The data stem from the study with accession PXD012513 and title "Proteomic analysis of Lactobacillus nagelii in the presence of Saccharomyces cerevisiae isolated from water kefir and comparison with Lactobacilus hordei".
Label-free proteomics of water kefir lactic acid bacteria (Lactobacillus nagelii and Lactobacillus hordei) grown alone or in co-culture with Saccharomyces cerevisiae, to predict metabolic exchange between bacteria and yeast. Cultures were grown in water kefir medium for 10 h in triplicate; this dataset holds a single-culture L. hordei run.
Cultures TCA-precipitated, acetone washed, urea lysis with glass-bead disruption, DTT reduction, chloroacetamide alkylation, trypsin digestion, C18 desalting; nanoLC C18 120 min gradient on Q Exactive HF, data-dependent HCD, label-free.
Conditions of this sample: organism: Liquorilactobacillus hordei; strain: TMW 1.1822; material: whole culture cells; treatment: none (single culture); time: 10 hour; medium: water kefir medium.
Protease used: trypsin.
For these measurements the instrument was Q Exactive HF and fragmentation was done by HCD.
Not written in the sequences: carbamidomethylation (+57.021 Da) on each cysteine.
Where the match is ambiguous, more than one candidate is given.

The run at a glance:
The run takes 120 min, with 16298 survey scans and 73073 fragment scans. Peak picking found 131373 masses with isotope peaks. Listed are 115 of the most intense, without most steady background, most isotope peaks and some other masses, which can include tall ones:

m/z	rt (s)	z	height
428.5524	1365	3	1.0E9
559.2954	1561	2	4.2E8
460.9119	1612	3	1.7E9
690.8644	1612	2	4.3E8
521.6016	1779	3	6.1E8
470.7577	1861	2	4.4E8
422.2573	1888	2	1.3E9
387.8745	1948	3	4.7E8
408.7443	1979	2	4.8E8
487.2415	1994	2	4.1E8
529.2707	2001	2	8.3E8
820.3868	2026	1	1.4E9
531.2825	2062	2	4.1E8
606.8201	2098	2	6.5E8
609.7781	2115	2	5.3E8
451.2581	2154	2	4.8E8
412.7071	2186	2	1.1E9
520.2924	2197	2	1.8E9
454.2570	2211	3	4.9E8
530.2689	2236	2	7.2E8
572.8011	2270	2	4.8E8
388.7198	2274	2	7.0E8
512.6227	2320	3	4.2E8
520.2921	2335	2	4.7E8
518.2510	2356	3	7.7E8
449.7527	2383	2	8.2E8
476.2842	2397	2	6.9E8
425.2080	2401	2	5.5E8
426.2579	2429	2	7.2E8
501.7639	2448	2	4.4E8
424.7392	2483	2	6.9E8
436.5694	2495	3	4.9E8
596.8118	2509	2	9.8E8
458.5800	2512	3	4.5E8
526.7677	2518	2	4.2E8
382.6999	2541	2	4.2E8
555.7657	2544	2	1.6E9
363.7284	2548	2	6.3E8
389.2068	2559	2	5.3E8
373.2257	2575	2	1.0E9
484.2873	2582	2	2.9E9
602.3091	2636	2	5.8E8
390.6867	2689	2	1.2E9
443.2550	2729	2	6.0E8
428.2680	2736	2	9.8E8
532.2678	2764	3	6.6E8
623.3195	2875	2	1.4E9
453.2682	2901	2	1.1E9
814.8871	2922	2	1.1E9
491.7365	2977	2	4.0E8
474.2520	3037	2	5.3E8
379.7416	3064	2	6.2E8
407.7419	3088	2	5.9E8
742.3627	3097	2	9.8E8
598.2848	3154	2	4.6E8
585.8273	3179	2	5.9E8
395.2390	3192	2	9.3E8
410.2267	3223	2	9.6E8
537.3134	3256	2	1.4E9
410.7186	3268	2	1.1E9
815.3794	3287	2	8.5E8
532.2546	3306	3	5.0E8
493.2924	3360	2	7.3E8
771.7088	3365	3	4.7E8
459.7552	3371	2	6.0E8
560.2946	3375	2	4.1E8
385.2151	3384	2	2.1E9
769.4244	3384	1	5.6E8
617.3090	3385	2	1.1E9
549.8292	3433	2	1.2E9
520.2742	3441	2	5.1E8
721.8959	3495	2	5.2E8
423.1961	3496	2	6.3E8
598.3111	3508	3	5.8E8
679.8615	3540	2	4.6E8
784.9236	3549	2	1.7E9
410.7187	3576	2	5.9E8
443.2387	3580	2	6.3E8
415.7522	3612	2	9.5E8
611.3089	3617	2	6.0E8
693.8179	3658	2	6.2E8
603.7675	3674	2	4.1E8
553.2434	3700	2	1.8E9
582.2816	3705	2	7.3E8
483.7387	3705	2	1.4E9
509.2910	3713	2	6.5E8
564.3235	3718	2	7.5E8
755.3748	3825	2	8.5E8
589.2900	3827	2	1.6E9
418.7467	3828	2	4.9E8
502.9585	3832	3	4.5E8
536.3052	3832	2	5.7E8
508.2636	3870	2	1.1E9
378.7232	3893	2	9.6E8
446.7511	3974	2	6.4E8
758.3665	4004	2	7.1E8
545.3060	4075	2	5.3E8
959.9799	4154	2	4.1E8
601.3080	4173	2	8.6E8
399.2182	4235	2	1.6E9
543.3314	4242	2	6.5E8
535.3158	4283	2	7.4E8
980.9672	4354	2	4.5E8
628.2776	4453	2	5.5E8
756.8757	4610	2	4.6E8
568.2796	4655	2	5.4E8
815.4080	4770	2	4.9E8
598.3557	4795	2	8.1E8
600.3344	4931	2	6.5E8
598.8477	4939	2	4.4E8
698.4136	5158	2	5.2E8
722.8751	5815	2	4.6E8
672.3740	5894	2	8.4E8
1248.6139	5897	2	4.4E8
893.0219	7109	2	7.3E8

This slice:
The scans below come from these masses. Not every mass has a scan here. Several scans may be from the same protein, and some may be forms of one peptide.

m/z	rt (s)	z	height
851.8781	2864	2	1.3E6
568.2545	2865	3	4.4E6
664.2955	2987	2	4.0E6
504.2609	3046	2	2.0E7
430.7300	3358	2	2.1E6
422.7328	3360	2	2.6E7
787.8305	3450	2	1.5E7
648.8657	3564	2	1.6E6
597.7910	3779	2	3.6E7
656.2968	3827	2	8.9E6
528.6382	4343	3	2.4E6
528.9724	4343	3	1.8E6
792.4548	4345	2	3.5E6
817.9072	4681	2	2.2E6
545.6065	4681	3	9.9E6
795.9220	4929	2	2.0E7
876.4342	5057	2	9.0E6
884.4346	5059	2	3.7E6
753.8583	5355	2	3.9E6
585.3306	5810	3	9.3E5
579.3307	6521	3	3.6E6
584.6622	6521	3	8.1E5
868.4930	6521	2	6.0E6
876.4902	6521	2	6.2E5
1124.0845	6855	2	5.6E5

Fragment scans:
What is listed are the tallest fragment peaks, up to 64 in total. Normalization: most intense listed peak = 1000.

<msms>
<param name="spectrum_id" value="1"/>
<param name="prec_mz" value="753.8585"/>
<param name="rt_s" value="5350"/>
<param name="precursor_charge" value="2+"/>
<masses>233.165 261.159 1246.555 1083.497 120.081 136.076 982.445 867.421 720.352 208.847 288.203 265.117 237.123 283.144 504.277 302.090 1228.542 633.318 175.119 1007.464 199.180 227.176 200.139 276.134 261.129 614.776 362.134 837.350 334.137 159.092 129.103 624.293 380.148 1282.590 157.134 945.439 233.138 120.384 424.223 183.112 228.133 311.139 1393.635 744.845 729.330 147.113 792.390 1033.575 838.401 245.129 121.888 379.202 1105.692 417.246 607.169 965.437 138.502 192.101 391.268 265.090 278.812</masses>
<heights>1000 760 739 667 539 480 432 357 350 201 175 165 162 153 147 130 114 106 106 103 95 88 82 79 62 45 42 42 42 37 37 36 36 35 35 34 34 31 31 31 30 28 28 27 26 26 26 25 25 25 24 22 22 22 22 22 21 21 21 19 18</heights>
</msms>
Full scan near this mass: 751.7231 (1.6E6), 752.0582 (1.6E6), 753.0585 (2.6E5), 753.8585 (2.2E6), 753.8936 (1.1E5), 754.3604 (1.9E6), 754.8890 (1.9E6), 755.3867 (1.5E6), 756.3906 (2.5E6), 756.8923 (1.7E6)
Fragment ions: 120.081 immonium F, 136.076 immonium Y, 175.119 y1+, 233.165 a2+, 237.123 internal-YT-CO, 261.159 b2+, 265.117 internal-YT, 283.144 internal-FY-CO, 288.203 y2+, 311.139 internal-FY, 362.134 internal-YTD-H2O, 380.148 internal-YTD, 417.246 y3+, 424.223 b3+, 504.277 y4+, 614.776 y10-H2O++, 633.318 y5+, 720.352 y6+, 867.421 y7+, 982.445 y8+, 1083.497 y9+, 1228.542 y10-H2O+, 1246.555 y10+, 1393.635 y11+
Rank 1: LFYTDFSESELR
Confidence in the match: 99%
Close rivals: none found
From: Threonine synthase (BSQ49_00340, A0A3S6QLX5, Liquorilactobacillus hordei)

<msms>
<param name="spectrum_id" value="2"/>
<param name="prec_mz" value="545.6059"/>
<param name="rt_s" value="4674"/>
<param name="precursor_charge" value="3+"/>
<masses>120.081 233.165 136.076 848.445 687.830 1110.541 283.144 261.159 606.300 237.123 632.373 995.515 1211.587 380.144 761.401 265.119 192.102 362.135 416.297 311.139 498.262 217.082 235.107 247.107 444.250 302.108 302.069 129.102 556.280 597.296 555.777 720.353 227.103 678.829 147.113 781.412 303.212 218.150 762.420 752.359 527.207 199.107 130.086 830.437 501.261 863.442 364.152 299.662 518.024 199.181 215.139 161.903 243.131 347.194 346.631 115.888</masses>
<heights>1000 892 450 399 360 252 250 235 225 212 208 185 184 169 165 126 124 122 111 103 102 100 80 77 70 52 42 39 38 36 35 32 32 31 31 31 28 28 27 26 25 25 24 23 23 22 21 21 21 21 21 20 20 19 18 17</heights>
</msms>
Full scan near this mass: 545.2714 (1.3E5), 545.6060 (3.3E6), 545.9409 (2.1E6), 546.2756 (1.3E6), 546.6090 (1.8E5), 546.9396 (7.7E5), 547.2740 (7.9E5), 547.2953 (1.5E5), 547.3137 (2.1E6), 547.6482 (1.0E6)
Compared with scan 1, this peptide measures about 128.09 Da heavier. The peaks in common include that scan's b2+. Moved by the same mass: that scan's y1+ to 303.212 (y2+ here), y2+ to 416.297 (y3+ here), y4+ to 632.373 (y5+ here), y6+ to 848.445 (y7+ here), y7+ to 995.515 (y8+ here).
Fragment ions: 120.081 immonium F, 129.102 y1-H2O+, 130.086 y1-NH3+, 136.076 immonium Y, 147.113 y1+, 217.082 internal-TD, 233.165 a2+, 235.107 internal-FS, 237.123 internal-YT-CO, 247.107 internal-YT-H2O, 261.159 b2+, 265.119 internal-YT, 283.144 internal-FY-CO, 303.212 y2+, 311.139 internal-FY, 362.135 internal-YTD-H2O, 364.152 internal-TDF, 380.144 internal-YTD, 416.297 y3+, 498.262 y8++, 555.777 y9++, 556.280 y9++ iso1, 597.296 y10-H2O++, 606.300 y10++, 632.373 y5+, 678.829 y11-H2O++, 687.830 y11++, 752.359 y12-H2O++, 830.437 y7-H2O+, 848.445 y7+, 995.515 y8+, 1110.541 y9+, 1211.587 y10+
Rank 1: LFYTDFSESELRK
Confidence in the match: 99%
Close rivals: none found
From: Threonine synthase (BSQ49_00340, A0A3S6QLX5, Liquorilactobacillus hordei)

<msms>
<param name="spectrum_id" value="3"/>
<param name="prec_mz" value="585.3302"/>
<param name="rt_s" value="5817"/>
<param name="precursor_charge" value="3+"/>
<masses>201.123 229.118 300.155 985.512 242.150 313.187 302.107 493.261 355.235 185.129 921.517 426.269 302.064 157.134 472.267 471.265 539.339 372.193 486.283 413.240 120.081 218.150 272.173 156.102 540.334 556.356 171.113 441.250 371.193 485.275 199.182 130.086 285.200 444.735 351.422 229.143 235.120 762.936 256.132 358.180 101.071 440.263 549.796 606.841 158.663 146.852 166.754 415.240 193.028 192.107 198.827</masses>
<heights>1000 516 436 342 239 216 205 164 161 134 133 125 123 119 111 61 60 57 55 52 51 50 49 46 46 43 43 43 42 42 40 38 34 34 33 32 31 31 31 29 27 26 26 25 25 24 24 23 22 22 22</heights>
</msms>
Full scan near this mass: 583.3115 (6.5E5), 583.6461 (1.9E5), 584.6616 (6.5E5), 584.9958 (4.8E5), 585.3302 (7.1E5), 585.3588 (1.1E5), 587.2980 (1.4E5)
Fragment ions: 101.071 immonium Q, 130.086 y1-NH3+, 157.134 internal-IA-CO, 185.129 internal-IA, 201.123 a2+, 218.150 y2+, 229.118 b2+, 235.120 internal-PH, 242.150 internal-LQ, 300.155 b3+, 313.187 internal-ALQ, 355.235 internal-LQL, 413.240 b4+, 426.269 internal-IALQ, 444.735 y8++, 493.261 y9++, 549.796 y10++, 921.517 y9-CH4SO+, 985.512 y9+
Rank 1: DIALQLLPHLM(+15.99)TTAAK via the M+2 peak
Confidence in the match: 90%
Close rivals: none found
From: Threonine synthase (BSQ49_00340, A0A3S6QLX5, Liquorilactobacillus hordei)

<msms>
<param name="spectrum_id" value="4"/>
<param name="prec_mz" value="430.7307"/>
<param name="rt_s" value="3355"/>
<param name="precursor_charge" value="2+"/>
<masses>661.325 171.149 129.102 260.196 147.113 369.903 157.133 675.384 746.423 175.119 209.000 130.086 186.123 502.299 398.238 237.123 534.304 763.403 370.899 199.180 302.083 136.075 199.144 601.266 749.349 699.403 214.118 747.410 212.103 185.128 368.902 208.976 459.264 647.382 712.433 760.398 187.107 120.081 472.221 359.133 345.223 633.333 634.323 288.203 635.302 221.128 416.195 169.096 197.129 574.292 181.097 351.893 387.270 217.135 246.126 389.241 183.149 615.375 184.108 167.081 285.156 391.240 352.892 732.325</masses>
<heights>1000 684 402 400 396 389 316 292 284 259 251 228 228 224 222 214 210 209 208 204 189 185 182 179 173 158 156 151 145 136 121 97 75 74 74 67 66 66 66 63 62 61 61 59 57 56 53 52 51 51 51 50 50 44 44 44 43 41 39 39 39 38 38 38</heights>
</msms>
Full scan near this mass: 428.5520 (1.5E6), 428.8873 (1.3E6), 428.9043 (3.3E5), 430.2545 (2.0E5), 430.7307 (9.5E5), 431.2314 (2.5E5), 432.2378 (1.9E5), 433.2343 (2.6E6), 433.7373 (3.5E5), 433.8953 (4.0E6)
Fragment ions: 129.102 y1-H2O+, 130.086 y1-NH3+, 147.113 y1+, 184.108 a2+, 212.103 b2+, 260.196 y2+, 359.133 b3+, 389.241 y3+, 472.221 b4+, 601.266 b5+, 699.403 y6-CH4SO+, 763.403 y6+
Rank 1: PNM(+15.99)IEIK
Confidence in the match: 99%
Close rivals: none found
From: Glutamine ABC transporter ATP-binding protein (glnQ, A0A3Q8CKJ0, Liquorilactobacillus hordei)

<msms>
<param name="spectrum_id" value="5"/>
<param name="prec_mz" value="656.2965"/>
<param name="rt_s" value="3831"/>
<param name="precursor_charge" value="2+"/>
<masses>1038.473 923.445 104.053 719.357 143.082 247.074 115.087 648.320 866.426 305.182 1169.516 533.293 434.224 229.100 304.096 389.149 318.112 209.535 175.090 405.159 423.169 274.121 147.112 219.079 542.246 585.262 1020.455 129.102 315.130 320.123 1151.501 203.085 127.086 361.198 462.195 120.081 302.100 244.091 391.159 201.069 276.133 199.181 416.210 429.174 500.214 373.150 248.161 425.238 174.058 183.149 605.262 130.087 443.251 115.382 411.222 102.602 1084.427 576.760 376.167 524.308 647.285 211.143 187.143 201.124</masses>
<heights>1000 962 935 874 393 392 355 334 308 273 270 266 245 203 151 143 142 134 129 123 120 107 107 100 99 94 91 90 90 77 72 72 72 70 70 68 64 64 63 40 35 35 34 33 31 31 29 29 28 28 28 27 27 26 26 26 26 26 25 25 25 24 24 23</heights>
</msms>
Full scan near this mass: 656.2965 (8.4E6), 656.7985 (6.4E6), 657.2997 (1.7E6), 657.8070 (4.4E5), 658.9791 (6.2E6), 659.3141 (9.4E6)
Fragment ions: 104.053 immonium M, 115.087 a2+, 120.081 immonium F, 129.102 y1-H2O+, 130.087 y1-NH3+, 143.082 b2+, 147.112 y1+, 175.090 internal-AM-CO, 203.085 internal-AM, 219.079 internal-MD-CO, 247.074 internal-MD, 248.161 y2+, 274.121 b3+, 276.133 internal-GFA, 304.096 internal-MDG, 305.182 y3+, 318.112 internal-AMD, 320.123 internal-DGF, 389.149 b4+, 391.159 internal-DGFA, 416.210 y4-H2O+, 434.224 y4+, 533.293 y5+, 585.262 y11++, 648.320 y6+, 719.357 y7+, 866.426 y8+, 923.445 y9+, 1020.455 y10-H2O+, 1038.473 y10+, 1151.501 y11-H2O+, 1169.516 y11+
Rank 1: AAMDGFADVEGTK
Confidence in the match: 99%
Close rivals: none found
From: Threonine synthase (BSQ49_00340, A0A3S6QLX5, Liquorilactobacillus hordei)

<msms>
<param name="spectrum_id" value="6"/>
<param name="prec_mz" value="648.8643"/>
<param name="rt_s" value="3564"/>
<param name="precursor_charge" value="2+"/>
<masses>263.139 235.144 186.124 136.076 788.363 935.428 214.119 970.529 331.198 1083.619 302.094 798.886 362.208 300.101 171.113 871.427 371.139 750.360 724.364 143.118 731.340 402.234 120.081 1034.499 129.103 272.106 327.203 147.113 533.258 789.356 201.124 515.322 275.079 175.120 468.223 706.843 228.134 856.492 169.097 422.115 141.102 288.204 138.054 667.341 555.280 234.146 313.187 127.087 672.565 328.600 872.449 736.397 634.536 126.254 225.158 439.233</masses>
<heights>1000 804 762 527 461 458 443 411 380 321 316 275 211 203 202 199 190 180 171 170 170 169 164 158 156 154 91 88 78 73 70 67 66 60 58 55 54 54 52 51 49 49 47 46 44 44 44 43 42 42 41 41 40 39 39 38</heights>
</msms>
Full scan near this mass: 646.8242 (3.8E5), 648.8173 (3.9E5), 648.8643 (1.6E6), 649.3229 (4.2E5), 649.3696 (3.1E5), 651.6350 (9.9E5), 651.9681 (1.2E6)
Fragment ions: 129.103 y1-H2O+, 147.113 y1+, 186.124 a2+, 214.119 b2+, 234.146 y2+, 313.187 y3-H2O+, 327.203 b3+, 331.198 y3+, 402.234 y4+, 515.322 y5+, 856.492 y8+, 970.529 y9+, 1083.619 y10+
Rank 1: NVINNVQLAPSK
Confidence in the match: 99%
Close rivals: none found
From: Glutamine ABC transporter ATP-binding protein (glnQ, A0A3Q8CKJ0, Liquorilactobacillus hordei)

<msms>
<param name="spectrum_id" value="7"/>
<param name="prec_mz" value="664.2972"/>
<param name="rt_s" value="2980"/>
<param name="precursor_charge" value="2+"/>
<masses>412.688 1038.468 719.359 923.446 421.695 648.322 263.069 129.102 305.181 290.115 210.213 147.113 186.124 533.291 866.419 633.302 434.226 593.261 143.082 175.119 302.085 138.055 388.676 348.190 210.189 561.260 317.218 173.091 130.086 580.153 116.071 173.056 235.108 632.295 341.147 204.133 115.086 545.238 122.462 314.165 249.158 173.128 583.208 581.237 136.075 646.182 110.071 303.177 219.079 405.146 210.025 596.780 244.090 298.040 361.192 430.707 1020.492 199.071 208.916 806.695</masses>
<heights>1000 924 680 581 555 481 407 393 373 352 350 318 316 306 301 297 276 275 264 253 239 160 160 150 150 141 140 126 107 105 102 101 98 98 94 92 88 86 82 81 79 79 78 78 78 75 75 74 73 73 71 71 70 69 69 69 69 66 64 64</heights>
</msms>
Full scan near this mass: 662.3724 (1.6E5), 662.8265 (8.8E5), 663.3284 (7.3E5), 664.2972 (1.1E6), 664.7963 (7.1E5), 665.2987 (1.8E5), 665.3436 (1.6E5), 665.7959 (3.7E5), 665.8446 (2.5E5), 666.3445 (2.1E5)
Relative to scan 5, this peptide measures about 16.00 Da heavier. Recurring here: scan 5's y3+, y4+, y5+, y6+, y7+, y8+, y9+ and y10+. Moved by the same mass, divided by the ion's charge: that scan's b3+ to 290.115, b4+ to 405.146, y11++ to 593.261.
Fragment ions: 115.086 a2+, 129.102 y1-H2O+, 130.086 y1-NH3+, 143.082 b2+, 147.113 y1+, 173.056 internal-DG, 219.079 internal-AM(+15.99), 263.069 internal-M(+15.99)D, 290.115 b3+, 305.181 y3+, 341.147 b4-CH4SO+, 405.146 b4+, 434.226 y4+, 533.291 y5+, 545.238 b6-CH4SO+, 561.260 y11-CH4SO++, 593.261 y11++, 632.295 prec-CH4SO++, 648.322 y6+, 719.359 y7+, 866.419 y8+, 923.446 y9+, 1038.468 y10+
Rank 1: AAM(+15.99)DGFADVEGTK
Confidence in the match: 99%
Close rivals: none found
From: Threonine synthase (BSQ49_00340, A0A3S6QLX5, Liquorilactobacillus hordei)

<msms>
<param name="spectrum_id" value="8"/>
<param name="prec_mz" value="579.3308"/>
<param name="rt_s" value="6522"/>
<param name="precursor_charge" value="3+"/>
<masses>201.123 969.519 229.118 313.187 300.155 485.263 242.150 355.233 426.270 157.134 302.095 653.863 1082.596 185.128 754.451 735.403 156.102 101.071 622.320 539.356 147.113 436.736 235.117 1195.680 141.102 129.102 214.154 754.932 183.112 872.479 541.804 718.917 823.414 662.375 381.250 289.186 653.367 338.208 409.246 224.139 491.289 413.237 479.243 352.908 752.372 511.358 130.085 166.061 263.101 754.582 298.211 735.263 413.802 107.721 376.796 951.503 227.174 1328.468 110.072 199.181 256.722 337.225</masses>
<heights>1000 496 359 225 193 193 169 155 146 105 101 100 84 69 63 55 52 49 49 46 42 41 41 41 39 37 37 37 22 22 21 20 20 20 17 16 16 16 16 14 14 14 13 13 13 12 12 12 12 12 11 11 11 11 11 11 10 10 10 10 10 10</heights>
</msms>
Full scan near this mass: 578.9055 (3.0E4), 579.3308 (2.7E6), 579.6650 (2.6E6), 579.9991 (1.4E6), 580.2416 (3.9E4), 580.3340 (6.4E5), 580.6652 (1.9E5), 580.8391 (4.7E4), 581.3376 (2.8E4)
Fragment ions: 101.071 immonium Q, 110.072 immonium H, 129.102 y1-H2O+, 130.085 y1-NH3+, 147.113 y1+, 157.134 internal-IA-CO, 185.128 internal-IA, 199.181 internal-LL-CO, 201.123 a2+, 214.154 internal-LQ-CO, 227.174 internal-LL, 229.118 b2+, 235.117 internal-PH, 242.150 internal-LQ, 289.186 y3+, 298.211 internal-IAL, 300.155 b3+, 313.187 internal-ALQ, 355.233 internal-LQL, 413.237 b4+, 426.270 internal-IALQ, 436.736 y8++, 479.243 internal-PHLM, 485.263 y9++, 491.289 y5+, 541.804 y10++, 622.320 y6+, 653.367 y12-H2O++, 653.863 y12-NH3++, 662.375 y12++, 718.917 y13++, 735.403 y7+, 951.503 y9-H2O+, 969.519 y9+, 1082.596 y10+, 1195.680 y11+
Rank 1: DIALQLLPHLMTTAAK
Confidence in the match: 99%
Close rivals: none found
From: Threonine synthase (BSQ49_00340, A0A3S6QLX5, Liquorilactobacillus hordei)

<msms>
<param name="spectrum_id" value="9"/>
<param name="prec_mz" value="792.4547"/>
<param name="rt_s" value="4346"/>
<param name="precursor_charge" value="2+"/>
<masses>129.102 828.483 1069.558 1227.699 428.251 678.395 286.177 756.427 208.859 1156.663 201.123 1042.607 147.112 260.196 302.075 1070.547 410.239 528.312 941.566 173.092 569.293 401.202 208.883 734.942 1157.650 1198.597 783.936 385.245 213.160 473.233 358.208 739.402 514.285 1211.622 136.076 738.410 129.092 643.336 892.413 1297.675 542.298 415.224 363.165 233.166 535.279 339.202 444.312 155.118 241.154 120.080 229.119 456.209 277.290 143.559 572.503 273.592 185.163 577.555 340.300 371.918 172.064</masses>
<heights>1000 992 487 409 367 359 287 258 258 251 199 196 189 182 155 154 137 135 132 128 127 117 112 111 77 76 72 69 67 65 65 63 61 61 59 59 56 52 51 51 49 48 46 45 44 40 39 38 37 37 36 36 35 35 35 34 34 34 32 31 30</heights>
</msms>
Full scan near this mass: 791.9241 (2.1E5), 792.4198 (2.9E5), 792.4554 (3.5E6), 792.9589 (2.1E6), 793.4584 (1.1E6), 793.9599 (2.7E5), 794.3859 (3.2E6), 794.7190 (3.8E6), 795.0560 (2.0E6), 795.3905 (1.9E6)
Fragment ions: 129.102 y1-H2O+, 147.112 y1+, 201.123 a2+, 229.119 b2+, 260.196 y2+, 339.202 b3-H2O+, 401.202 internal-SEAI, 410.239 b4-H2O+, 428.251 b4+, 444.312 y4+, 456.209 internal-PASEA, 542.298 b5+, 569.293 internal-PASEAI, 643.336 b6+, 678.395 y13++, 734.942 y14++, 738.410 b7-H2O+, 739.402 b7-NH3+, 756.427 b7+, 783.936 prec-NH3++, 828.483 y8+, 941.566 y9+, 1042.607 y10+, 1156.663 y11+, 1211.622 b12+, 1227.699 y12+
Rank 1: DLKANTIPASEAILK
Confidence in the match: 99%
Close rivals: none found
From: Threonine synthase (BSQ49_00340, A0A3S6QLX5, Liquorilactobacillus hordei)
Likely also present: TAIVEPEGSILNGGPK/2 at m/z 791.43, with 173.092 b2+, 286.177 b3+, 358.208 y4+, 385.245 b4+, 514.285 b5+

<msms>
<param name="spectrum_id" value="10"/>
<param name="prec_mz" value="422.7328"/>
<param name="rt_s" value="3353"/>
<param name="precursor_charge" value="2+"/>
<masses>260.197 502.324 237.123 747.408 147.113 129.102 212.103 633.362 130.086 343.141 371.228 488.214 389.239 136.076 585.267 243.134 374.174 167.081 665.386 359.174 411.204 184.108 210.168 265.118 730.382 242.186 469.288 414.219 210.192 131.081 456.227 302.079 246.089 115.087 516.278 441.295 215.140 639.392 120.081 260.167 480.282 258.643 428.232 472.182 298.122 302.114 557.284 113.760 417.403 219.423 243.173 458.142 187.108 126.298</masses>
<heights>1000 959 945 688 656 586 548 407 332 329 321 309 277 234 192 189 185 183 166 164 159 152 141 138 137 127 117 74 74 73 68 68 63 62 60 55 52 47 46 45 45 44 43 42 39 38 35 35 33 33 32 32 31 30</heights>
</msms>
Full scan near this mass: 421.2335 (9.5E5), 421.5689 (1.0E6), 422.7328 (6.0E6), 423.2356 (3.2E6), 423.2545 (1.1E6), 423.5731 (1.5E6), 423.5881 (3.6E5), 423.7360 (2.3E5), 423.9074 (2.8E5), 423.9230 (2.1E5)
Relative to scan 4, the neutral mass is about 16.00 Da lighter. Shared peaks include that scan's b2+, y1+, y2+ and y3+. Moved by the same mass: scan 4's b3+ to 343.141, b4+ to 456.227, b5+ to 585.267, y6+ to 747.408.
Fragment ions: 129.102 y1-H2O+, 130.086 y1-NH3+, 147.113 y1+, 184.108 a2+, 212.103 b2+, 215.140 internal-IE-CO, 242.186 y2-H2O+, 243.134 internal-IE, 243.173 y2-NH3+, 246.089 internal-NM, 260.197 y2+, 343.141 b3+, 359.174 internal-NMI, 371.228 y3-H2O+, 374.174 internal-MIE, 389.239 y3+, 414.219 prec-NH3++, 428.232 a4+, 456.227 b4+, 488.214 internal-NMIE, 502.324 y4+, 585.267 b5+, 633.362 y5+, 730.382 y6-NH3+, 747.408 y6+
Rank 1: PNMIEIK
Confidence in the match: 99%
Close rivals: none found
From: Glutamine ABC transporter ATP-binding protein (glnQ, A0A3Q8CKJ0, Liquorilactobacillus hordei)

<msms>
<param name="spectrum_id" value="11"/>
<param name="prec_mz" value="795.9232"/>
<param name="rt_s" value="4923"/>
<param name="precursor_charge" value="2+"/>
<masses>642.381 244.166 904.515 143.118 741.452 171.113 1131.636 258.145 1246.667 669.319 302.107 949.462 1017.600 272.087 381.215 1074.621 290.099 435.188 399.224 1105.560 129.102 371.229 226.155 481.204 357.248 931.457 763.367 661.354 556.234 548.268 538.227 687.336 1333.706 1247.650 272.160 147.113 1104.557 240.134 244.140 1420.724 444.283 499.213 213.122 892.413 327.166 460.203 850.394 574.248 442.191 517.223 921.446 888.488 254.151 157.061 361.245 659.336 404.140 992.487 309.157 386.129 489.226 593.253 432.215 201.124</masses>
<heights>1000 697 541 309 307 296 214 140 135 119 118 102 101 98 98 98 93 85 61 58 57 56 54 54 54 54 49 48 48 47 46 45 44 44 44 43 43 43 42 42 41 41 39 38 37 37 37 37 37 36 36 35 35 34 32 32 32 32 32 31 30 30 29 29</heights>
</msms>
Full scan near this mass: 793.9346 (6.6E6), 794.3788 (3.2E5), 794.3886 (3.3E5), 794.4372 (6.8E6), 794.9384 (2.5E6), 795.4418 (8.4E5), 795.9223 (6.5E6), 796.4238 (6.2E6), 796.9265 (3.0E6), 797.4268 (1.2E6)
Fragment ions: 129.102 y1-H2O+, 143.118 a2+, 147.113 y1+, 171.113 b2+, 201.124 internal-LS, 226.155 y2-H2O+, 240.134 b3-H2O+, 244.166 y2+, 258.145 b3+, 272.087 internal-SSD-H2O, 290.099 internal-SSD, 327.166 b4-H2O+, 357.248 y3+, 399.224 internal-PTSI, 442.191 b5-H2O+, 444.283 y4+, 460.203 b5+, 499.213 b6-H2O+, 517.223 b6+, 556.234 b7-H2O+, 574.248 b7+, 642.381 y6+, 659.336 a8+, 669.319 b8-H2O+, 687.336 b8+, 741.452 y7+, 850.394 b9+, 904.515 y8+, 931.457 b10-H2O+, 949.462 b10+, 1017.600 y9+, 1074.621 y10+, 1131.636 y11+, 1246.667 y12+, 1333.706 y13+, 1420.724 y14+
Rank 1: GLSSDGGLYVPTSIPK
Confidence in the match: 99%
Close rivals: none found
From: Threonine synthase (BSQ49_00340, A0A3S6QLX5, Liquorilactobacillus hordei)

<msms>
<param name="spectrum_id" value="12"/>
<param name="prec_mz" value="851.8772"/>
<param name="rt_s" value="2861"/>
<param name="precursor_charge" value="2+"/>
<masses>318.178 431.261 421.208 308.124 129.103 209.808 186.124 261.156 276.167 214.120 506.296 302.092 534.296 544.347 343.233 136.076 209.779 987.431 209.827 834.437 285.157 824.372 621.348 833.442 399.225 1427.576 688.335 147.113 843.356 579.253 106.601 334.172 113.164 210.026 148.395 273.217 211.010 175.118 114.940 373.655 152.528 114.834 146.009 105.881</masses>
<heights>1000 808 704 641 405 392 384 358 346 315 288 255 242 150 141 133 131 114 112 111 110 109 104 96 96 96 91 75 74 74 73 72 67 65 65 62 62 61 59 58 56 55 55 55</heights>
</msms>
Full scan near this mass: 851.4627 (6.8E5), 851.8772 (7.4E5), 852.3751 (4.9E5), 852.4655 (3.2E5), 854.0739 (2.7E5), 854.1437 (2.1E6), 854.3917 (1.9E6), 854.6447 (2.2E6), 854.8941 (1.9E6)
Fragment ions: 136.076 immonium Y, 175.118 y1+, 276.167 y2+, 843.356 prec-NH3++, 987.431 y8+, 1427.576 b12+
Rank 1: KCIENAYGDNFDTR
Confidence in the match: 60%
Close rivals: something else (confidence 40%)
From: Threonine synthase (BSQ49_00340, A0A3S6QLX5, Liquorilactobacillus hordei), if the peptide is right

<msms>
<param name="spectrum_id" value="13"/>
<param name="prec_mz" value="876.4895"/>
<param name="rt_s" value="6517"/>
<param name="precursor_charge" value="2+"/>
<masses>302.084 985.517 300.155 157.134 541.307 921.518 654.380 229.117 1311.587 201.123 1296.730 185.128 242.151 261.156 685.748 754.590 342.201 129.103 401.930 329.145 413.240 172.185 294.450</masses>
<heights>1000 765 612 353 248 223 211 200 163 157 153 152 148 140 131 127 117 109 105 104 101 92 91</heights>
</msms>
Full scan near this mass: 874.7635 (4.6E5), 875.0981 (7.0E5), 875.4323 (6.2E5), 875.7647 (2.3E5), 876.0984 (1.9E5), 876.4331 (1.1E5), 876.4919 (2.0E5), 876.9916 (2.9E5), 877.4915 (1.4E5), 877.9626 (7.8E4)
Compared with scan 8, the neutral mass is about 15.99 Da heavier. Recurring here: scan 8's b2+, b3+ and b4+. Shifted by that mass: scan 8's y9+ to 985.517.
Fragment ions: 129.103 y1-H2O+, 157.134 internal-IA-CO, 185.128 internal-IA, 201.123 a2+, 229.117 b2+, 242.151 internal-LQ, 300.155 b3+, 413.240 b4+, 541.307 b5+, 654.380 b6+, 921.518 y9-CH4SO+, 985.517 y9+
Rank 1: DIALQLLPHLM(+15.99)TTAAK
Confidence in the match: 90%
Close rivals: none found
From: Threonine synthase (BSQ49_00340, A0A3S6QLX5, Liquorilactobacillus hordei)

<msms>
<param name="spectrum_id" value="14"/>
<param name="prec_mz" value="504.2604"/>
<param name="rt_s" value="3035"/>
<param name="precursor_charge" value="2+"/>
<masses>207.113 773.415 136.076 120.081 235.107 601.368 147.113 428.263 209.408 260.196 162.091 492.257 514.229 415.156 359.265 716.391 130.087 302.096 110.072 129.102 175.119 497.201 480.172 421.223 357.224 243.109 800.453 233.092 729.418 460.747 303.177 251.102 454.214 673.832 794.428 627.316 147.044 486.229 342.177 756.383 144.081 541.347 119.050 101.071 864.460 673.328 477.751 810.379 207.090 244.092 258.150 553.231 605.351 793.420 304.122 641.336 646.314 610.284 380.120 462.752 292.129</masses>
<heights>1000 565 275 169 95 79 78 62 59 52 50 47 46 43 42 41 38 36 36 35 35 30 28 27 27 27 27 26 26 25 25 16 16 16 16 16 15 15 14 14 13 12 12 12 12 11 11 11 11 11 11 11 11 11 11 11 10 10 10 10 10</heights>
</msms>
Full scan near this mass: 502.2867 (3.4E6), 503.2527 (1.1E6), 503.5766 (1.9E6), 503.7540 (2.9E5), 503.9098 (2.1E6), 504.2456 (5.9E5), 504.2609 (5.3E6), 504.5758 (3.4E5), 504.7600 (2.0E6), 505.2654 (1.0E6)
Fragment ions: 101.071 immonium Q, 120.081 immonium F, 129.102 y1-H2O+, 130.087 y1-NH3+, 147.113 y1+, 207.113 a2+, 235.107 b2+, 243.109 internal-NQ, 260.196 y2+, 292.129 b3+, 342.177 internal-NQV, 359.265 y3+, 415.156 internal-GDNQ, 460.747 y8++, 601.368 y5+, 716.391 y6+, 756.383 y7-NH3+, 773.415 y7+
Rank 1: SFGDNQVLK
Confidence in the match: 99%
Close rivals: none found
From: Glutamine ABC transporter ATP-binding protein (glnQ, A0A3Q8CKJ0, Liquorilactobacillus hordei)

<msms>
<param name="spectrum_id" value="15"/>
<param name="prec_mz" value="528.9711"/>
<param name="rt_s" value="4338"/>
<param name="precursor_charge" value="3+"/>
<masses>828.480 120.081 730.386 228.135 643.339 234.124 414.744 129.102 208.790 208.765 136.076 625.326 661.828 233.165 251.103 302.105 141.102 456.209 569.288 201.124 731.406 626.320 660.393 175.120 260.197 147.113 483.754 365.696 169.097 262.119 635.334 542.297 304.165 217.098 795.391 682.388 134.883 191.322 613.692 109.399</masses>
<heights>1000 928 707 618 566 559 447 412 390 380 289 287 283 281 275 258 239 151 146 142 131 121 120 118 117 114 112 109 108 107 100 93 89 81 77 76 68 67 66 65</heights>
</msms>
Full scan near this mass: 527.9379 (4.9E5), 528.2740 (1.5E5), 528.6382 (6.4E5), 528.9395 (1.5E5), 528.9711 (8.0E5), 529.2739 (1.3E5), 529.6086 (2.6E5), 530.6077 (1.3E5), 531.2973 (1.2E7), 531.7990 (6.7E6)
Fragment ions: 129.102 y1-H2O+, 147.113 y1+, 201.124 a2+, 260.197 y2+, 414.744 y8++, 456.209 internal-PASEA, 542.297 b5+, 569.288 internal-PASEAI, 625.326 b6-H2O+, 626.320 b6-NH3+, 643.339 b6+, 660.393 y6+, 828.480 y8+
Rank 1: DLKANTIPASEAILK via the M+1 peak
Confidence in the match: 90%
Close rivals: none found
From: Threonine synthase (BSQ49_00340, A0A3S6QLX5, Liquorilactobacillus hordei)

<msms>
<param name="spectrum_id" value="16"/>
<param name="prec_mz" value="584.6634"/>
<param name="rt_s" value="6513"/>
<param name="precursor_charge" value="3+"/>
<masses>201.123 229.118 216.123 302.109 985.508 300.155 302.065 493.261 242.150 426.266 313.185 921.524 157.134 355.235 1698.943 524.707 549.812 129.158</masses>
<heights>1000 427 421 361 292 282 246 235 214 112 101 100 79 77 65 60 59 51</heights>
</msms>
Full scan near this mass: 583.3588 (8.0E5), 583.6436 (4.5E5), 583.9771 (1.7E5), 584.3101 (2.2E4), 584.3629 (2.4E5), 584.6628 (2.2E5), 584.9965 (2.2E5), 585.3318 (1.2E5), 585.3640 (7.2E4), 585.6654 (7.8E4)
Same neutral mass as scan 13, at another charge and at about the same time. The peaks in common include that scan's b2+, b3+ and y9+.
Fragment ions: 201.123 a2+, 229.118 b2+, 242.150 internal-LQ, 300.155 b3+, 313.185 internal-ALQ, 355.235 internal-LQL, 493.261 y9++, 985.508 y9+
Rank 1: DIALQLLPHLM(+15.99)TTAAK
Confidence in the match: 90%
Close rivals: none found
From: Threonine synthase (BSQ49_00340, A0A3S6QLX5, Liquorilactobacillus hordei)

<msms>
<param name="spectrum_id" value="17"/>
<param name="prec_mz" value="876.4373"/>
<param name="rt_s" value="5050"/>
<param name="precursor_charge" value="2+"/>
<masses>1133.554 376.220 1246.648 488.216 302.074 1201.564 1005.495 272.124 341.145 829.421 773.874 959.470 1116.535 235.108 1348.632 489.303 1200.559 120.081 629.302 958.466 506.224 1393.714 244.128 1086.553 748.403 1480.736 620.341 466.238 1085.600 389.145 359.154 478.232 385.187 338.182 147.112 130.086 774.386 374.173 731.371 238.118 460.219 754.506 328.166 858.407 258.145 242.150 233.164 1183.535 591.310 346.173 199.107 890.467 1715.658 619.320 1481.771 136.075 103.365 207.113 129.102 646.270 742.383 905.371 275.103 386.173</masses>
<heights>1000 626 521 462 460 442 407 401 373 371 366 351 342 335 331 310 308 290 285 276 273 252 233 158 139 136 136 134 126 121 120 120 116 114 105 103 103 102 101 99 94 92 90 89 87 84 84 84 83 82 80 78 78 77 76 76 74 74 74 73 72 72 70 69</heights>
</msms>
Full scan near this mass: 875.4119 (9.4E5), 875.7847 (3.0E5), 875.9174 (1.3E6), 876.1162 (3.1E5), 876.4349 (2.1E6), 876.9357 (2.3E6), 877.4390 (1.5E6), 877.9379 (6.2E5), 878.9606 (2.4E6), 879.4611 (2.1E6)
Fragment ions: 120.081 immonium F, 129.102 y1-H2O+, 130.086 y1-NH3+, 147.112 y1+, 207.113 internal-SF-CO, 235.108 internal-SF, 242.150 internal-IQ, 244.128 a3+, 258.145 y2-NH3+, 272.124 b3+, 341.145 b4-H2O+, 359.154 b4+, 376.220 y3+, 478.232 a5+, 488.216 b5-H2O+, 489.303 y4+, 506.224 b5+, 591.310 a6+, 619.320 b6+, 620.341 y5+, 731.371 y6-NH3+, 748.403 y6+, 858.407 b8-H2O+, 1005.495 y8+, 1116.535 y9-NH3+, 1133.554 y9+, 1246.648 y10+, 1393.714 y11+, 1480.736 y12+
Rank 1: DGVSFIQEQQMLTQK
Confidence in the match: 99%
Close rivals: none found
From: Threonine synthase (BSQ49_00340, A0A3S6QLX5, Liquorilactobacillus hordei)
Likely also present: FGPTFNQESLYQYR/2 at m/z 875.41, with 338.182 y2+, 466.238 y3+, 629.302 y4+, 742.383 y5+, 829.421 y6+, 958.466 y7+, 1200.559 y9+

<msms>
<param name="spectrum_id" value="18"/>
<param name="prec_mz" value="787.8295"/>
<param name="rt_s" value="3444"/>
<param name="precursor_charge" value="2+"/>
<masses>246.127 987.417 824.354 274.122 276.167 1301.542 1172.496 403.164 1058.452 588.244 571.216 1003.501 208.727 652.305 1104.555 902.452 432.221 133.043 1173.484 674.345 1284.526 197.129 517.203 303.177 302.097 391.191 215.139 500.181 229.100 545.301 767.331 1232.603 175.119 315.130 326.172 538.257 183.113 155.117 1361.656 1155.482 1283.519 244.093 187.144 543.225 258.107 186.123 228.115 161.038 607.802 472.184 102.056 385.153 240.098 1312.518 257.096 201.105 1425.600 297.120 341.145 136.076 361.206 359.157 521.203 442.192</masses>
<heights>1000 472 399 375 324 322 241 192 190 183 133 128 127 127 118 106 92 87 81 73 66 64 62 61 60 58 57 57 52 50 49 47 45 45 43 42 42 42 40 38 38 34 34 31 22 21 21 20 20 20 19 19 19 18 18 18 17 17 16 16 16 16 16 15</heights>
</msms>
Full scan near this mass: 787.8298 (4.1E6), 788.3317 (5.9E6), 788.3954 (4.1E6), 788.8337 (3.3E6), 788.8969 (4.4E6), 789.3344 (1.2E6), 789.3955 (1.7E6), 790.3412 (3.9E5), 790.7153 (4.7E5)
Fragment ions: 102.056 immonium E, 133.043 a1+, 136.076 immonium Y, 175.119 y1+, 244.093 internal-EN, 246.127 a2+, 274.122 b2+, 276.167 y2+, 297.120 internal-ENA-H2O, 315.130 internal-ENA, 385.153 b3-H2O+, 391.191 y3+, 403.164 b3+, 500.181 b4-NH3+, 517.203 b4+, 538.257 y4+, 571.216 b5-NH3+, 588.244 b5+, 652.305 y5+, 767.331 y6+, 824.354 y7+, 987.417 y8+, 1058.452 y9+, 1172.496 y10+, 1283.519 y11-H2O+, 1301.542 y11+
Rank 1: CIENAYGDNFDTR
Confidence in the match: 99%
Close rivals: none found
From: Threonine synthase (BSQ49_00340, A0A3S6QLX5, Liquorilactobacillus hordei)
Likely also present: LTEQTTDLEIEQR/2 at m/z 788.39, with 215.139 b2+, 303.177 y2+, 432.221 y3+, 545.301 y4+, 674.345 y5+, 902.452 y7+, 1003.501 y8+, 1104.555 y9+, 1232.603 y10+, 1361.656 y11+

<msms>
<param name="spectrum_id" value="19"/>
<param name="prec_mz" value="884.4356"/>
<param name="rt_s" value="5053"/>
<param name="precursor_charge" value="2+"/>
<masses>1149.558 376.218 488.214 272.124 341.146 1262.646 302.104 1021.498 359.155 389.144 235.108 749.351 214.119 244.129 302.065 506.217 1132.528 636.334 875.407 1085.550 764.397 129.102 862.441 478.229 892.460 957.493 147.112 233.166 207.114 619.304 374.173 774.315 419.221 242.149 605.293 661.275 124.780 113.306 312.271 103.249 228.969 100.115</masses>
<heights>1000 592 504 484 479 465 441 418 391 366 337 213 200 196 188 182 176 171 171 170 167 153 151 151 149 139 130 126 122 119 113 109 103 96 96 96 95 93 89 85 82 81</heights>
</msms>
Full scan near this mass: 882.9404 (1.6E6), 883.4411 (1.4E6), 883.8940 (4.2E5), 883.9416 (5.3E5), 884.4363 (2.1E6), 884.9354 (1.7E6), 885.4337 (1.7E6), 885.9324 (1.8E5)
Against scan 17, the neutral mass is about 16.00 Da heavier. Shared peaks include that scan's b3+, b4+, b5+, y1+ and y3+. Moved by the same mass: scan 17's y5+ to 636.334, y6+ to 764.397, y8+ to 1021.498, y9+ to 1149.558, y10+ to 1262.646.
Fragment ions: 129.102 y1-H2O+, 147.112 y1+, 207.114 internal-SF-CO, 235.108 internal-SF, 242.149 internal-IQ, 244.129 a3+, 272.124 b3+, 341.146 b4-H2O+, 359.155 b4+, 376.218 y3+, 478.229 a5+, 488.214 b5-H2O+, 506.217 b5+, 619.304 b6+, 636.334 y5+, 764.397 y6+, 892.460 y7+, 1021.498 y8+, 1132.528 b10+, 1149.558 y9+, 1262.646 y10+
Rank 1: DGVSFIQEQQM(+15.99)LTQK
Confidence in the match: 99%
Close rivals: none found
From: Threonine synthase (BSQ49_00340, A0A3S6QLX5, Liquorilactobacillus hordei)

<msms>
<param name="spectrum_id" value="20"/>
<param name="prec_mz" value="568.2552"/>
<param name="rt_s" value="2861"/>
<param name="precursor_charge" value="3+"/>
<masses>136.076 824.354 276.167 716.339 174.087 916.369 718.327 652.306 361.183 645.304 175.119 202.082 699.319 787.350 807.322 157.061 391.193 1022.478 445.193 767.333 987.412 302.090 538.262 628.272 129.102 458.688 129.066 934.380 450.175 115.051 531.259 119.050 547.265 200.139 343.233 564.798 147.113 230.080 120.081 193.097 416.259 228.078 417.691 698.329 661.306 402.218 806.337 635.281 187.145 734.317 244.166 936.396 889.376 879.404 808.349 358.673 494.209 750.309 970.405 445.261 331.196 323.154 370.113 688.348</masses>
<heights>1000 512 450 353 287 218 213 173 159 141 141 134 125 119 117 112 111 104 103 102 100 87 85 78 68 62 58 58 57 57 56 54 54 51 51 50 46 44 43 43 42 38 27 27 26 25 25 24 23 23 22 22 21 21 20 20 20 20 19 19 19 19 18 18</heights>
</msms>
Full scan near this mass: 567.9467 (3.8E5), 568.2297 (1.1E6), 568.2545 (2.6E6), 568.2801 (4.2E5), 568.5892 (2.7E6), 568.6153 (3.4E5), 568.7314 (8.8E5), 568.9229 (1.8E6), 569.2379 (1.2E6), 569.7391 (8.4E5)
Compared with scan 18, this peptide measures about 128.10 Da heavier. Recurring here: that scan's y1+, y2+, y3+, y4+, y5+, y6+, y7+ and y8+. Shifted by that mass: scan 18's b2+ to 402.218 (b3+ here), b3+ to 531.259 (b4+ here), b4+ to 645.304 (b5+ here), b5+ to 716.339 (b6+ here).
Fragment ions: 120.081 immonium F, 136.076 immonium Y, 175.119 y1+, 193.097 b3-NH3++, 276.167 y2+, 323.154 b5++, 358.673 b6++, 391.193 y3+, 402.218 b3+, 494.209 y8++, 531.259 b4+, 538.262 y4+, 628.272 b5-NH3+, 635.281 y5-NH3+, 645.304 b5+, 652.306 y5+, 688.348 a6+, 698.329 b6-H2O+, 699.319 b6-NH3+, 716.339 b6+, 750.309 y6-NH3+, 767.333 y6+, 806.337 y7-H2O+, 807.322 y7-NH3+, 824.354 y7+, 879.404 b7+, 987.412 y8+
Rank 1: KCIENAYGDNFDTR
Confidence in the match: 99%
Close rivals: none found
From: Threonine synthase (BSQ49_00340, A0A3S6QLX5, Liquorilactobacillus hordei)

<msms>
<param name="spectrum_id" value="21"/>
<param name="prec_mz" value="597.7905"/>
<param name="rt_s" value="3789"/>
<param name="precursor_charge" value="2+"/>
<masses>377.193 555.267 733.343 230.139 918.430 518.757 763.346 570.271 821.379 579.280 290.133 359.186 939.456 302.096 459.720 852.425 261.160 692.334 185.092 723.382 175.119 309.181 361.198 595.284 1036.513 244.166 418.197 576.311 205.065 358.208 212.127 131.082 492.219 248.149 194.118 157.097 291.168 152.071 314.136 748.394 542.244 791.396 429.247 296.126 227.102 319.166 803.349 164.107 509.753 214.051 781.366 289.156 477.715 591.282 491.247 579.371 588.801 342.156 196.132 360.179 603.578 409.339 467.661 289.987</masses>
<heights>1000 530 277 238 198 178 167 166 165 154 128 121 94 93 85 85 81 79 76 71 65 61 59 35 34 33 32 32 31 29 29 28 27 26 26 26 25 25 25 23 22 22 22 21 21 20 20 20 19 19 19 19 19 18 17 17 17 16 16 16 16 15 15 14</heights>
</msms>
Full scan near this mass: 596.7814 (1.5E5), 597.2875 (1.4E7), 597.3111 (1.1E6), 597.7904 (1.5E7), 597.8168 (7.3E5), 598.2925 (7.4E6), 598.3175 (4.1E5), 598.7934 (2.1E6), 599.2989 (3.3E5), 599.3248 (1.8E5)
Fragment ions: 131.082 a2+, 244.166 y2+, 358.208 y3+, 429.247 y4+, 509.753 y9-H2O++, 518.757 y9++, 576.311 y5+, 723.382 y6+, 852.425 y7+, 939.456 y8+, 1036.513 y9+
Rank 1: GTPSEFFANPK
Confidence in the match: 90%
Close rivals: none found
From: Glutamine ABC transporter ATP-binding protein (glnQ, A0A3Q8CKJ0, Liquorilactobacillus hordei)

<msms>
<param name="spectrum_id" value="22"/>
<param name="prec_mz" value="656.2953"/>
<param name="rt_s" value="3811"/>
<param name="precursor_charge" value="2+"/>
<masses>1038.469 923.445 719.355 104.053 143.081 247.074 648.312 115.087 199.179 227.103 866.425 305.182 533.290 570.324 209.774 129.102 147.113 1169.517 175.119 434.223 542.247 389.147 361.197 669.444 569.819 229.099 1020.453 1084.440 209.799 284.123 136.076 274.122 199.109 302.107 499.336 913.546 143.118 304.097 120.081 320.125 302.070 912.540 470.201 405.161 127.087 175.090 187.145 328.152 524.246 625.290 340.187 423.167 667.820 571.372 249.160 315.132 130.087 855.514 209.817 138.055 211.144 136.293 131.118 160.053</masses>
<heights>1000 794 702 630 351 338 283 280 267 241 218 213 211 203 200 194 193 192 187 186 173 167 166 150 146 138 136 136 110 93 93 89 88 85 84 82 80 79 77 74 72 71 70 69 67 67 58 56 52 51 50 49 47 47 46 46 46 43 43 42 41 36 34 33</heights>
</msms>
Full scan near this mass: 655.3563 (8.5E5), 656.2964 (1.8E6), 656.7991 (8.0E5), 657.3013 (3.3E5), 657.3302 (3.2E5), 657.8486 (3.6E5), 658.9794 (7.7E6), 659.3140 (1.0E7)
The same precursor as scan 5 and at about the same time. The peaks in common include that scan's y4+, y5+, y6+, y7+, y8+, y9+, y10+ and y11+.
Fragment ions: 104.053 immonium M, 115.087 a2+, 120.081 immonium F, 129.102 y1-H2O+, 130.087 y1-NH3+, 143.081 b2+, 147.113 y1+, 247.074 internal-MD, 274.122 b3+, 304.097 internal-MDG, 305.182 y3+, 320.125 internal-DGF, 389.147 b4+, 434.223 y4+, 533.290 y5+, 648.312 y6+, 719.355 y7+, 866.425 y8+, 923.445 y9+, 1020.453 y10-H2O+, 1038.469 y10+, 1169.517 y11+
Rank 1: AAMDGFADVEGTK
Confidence in the match: 99%
Close rivals: none found
From: Threonine synthase (BSQ49_00340, A0A3S6QLX5, Liquorilactobacillus hordei)

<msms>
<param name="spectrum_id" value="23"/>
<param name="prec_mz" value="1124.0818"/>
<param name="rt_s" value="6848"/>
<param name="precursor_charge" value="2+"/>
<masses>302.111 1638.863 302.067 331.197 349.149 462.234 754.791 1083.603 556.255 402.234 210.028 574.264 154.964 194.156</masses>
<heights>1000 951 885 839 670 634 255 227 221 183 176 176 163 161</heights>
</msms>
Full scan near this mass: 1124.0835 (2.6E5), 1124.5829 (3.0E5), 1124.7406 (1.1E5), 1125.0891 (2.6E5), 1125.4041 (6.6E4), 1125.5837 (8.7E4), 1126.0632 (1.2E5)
Fragment ions: 331.197 y3+, 349.149 b3+, 402.234 y4+, 462.234 b4+, 556.255 internal-PNMNV, 1638.863 y15+
Rank 1: SFNLFPNMNVINNVQLAPSK
Confidence in the match: 90%
Close rivals: none found
From: Glutamine ABC transporter ATP-binding protein (glnQ, A0A3Q8CKJ0, Liquorilactobacillus hordei)

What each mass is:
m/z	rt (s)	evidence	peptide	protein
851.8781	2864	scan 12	KCIENAYGDNFDTR (uncertain)	Threonine synthase (A0A3S6QLX5), if the peptide is right
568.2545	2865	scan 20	KCIENAYGDNFDTR	Threonine synthase (A0A3S6QLX5)
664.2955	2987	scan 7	AAM(+15.99)DGFADVEGTK	Threonine synthase (A0A3S6QLX5)
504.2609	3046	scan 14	SFGDNQVLK	glnQ
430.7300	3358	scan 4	PNM(+15.99)IEIK	glnQ
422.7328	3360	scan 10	PNMIEIK	glnQ
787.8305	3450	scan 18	CIENAYGDNFDTR	Threonine synthase (A0A3S6QLX5)
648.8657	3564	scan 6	NVINNVQLAPSK	glnQ
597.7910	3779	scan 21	GTPSEFFANPK	glnQ
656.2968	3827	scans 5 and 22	AAMDGFADVEGTK	Threonine synthase (A0A3S6QLX5)
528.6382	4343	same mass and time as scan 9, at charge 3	DLKANTIPASEAILK	Threonine synthase (A0A3S6QLX5)
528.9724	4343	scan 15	DLKANTIPASEAILK via the M+1 peak	Threonine synthase (A0A3S6QLX5)
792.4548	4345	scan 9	DLKANTIPASEAILK	Threonine synthase (A0A3S6QLX5)
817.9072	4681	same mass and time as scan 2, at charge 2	LFYTDFSESELRK	Threonine synthase (A0A3S6QLX5)
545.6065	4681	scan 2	LFYTDFSESELRK	Threonine synthase (A0A3S6QLX5)
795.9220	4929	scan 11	GLSSDGGLYVPTSIPK	Threonine synthase (A0A3S6QLX5)
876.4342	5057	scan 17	DGVSFIQEQQMLTQK	Threonine synthase (A0A3S6QLX5)
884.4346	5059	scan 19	DGVSFIQEQQM(+15.99)LTQK	Threonine synthase (A0A3S6QLX5)
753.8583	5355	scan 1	LFYTDFSESELR	Threonine synthase (A0A3S6QLX5)
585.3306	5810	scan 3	DIALQLLPHLM(+15.99)TTAAK via the M+2 peak	Threonine synthase (A0A3S6QLX5)
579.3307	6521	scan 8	DIALQLLPHLMTTAAK	Threonine synthase (A0A3S6QLX5)
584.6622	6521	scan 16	DIALQLLPHLM(+15.99)TTAAK	Threonine synthase (A0A3S6QLX5)
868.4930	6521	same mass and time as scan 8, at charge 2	DIALQLLPHLMTTAAK	Threonine synthase (A0A3S6QLX5)
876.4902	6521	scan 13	DIALQLLPHLM(+15.99)TTAAK	Threonine synthase (A0A3S6QLX5)
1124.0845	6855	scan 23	SFNLFPNMNVINNVQLAPSK	glnQ

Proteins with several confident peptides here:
- Scans 1, 2, 3, 5, 7, 8, 9, 11, 13, 15, 16, 17, 18, 19, 20 and 22: 9 peptides of Threonine synthase (BSQ49_00340, A0A3S6QLX5, Liquorilactobacillus hordei). These scans cover residues 10-40, 63-88, 114-129, 150-162 and 170-184 of its 500 residues. Scan 12 may belong here too.
- Scans 4, 6, 10, 14, 21 and 23: 5 peptides of Glutamine ABC transporter ATP-binding protein (glnQ, A0A3Q8CKJ0, Liquorilactobacillus hordei). These scans cover residues 2-8, 13-21, 89-108 and 222-232 of its 244 residues.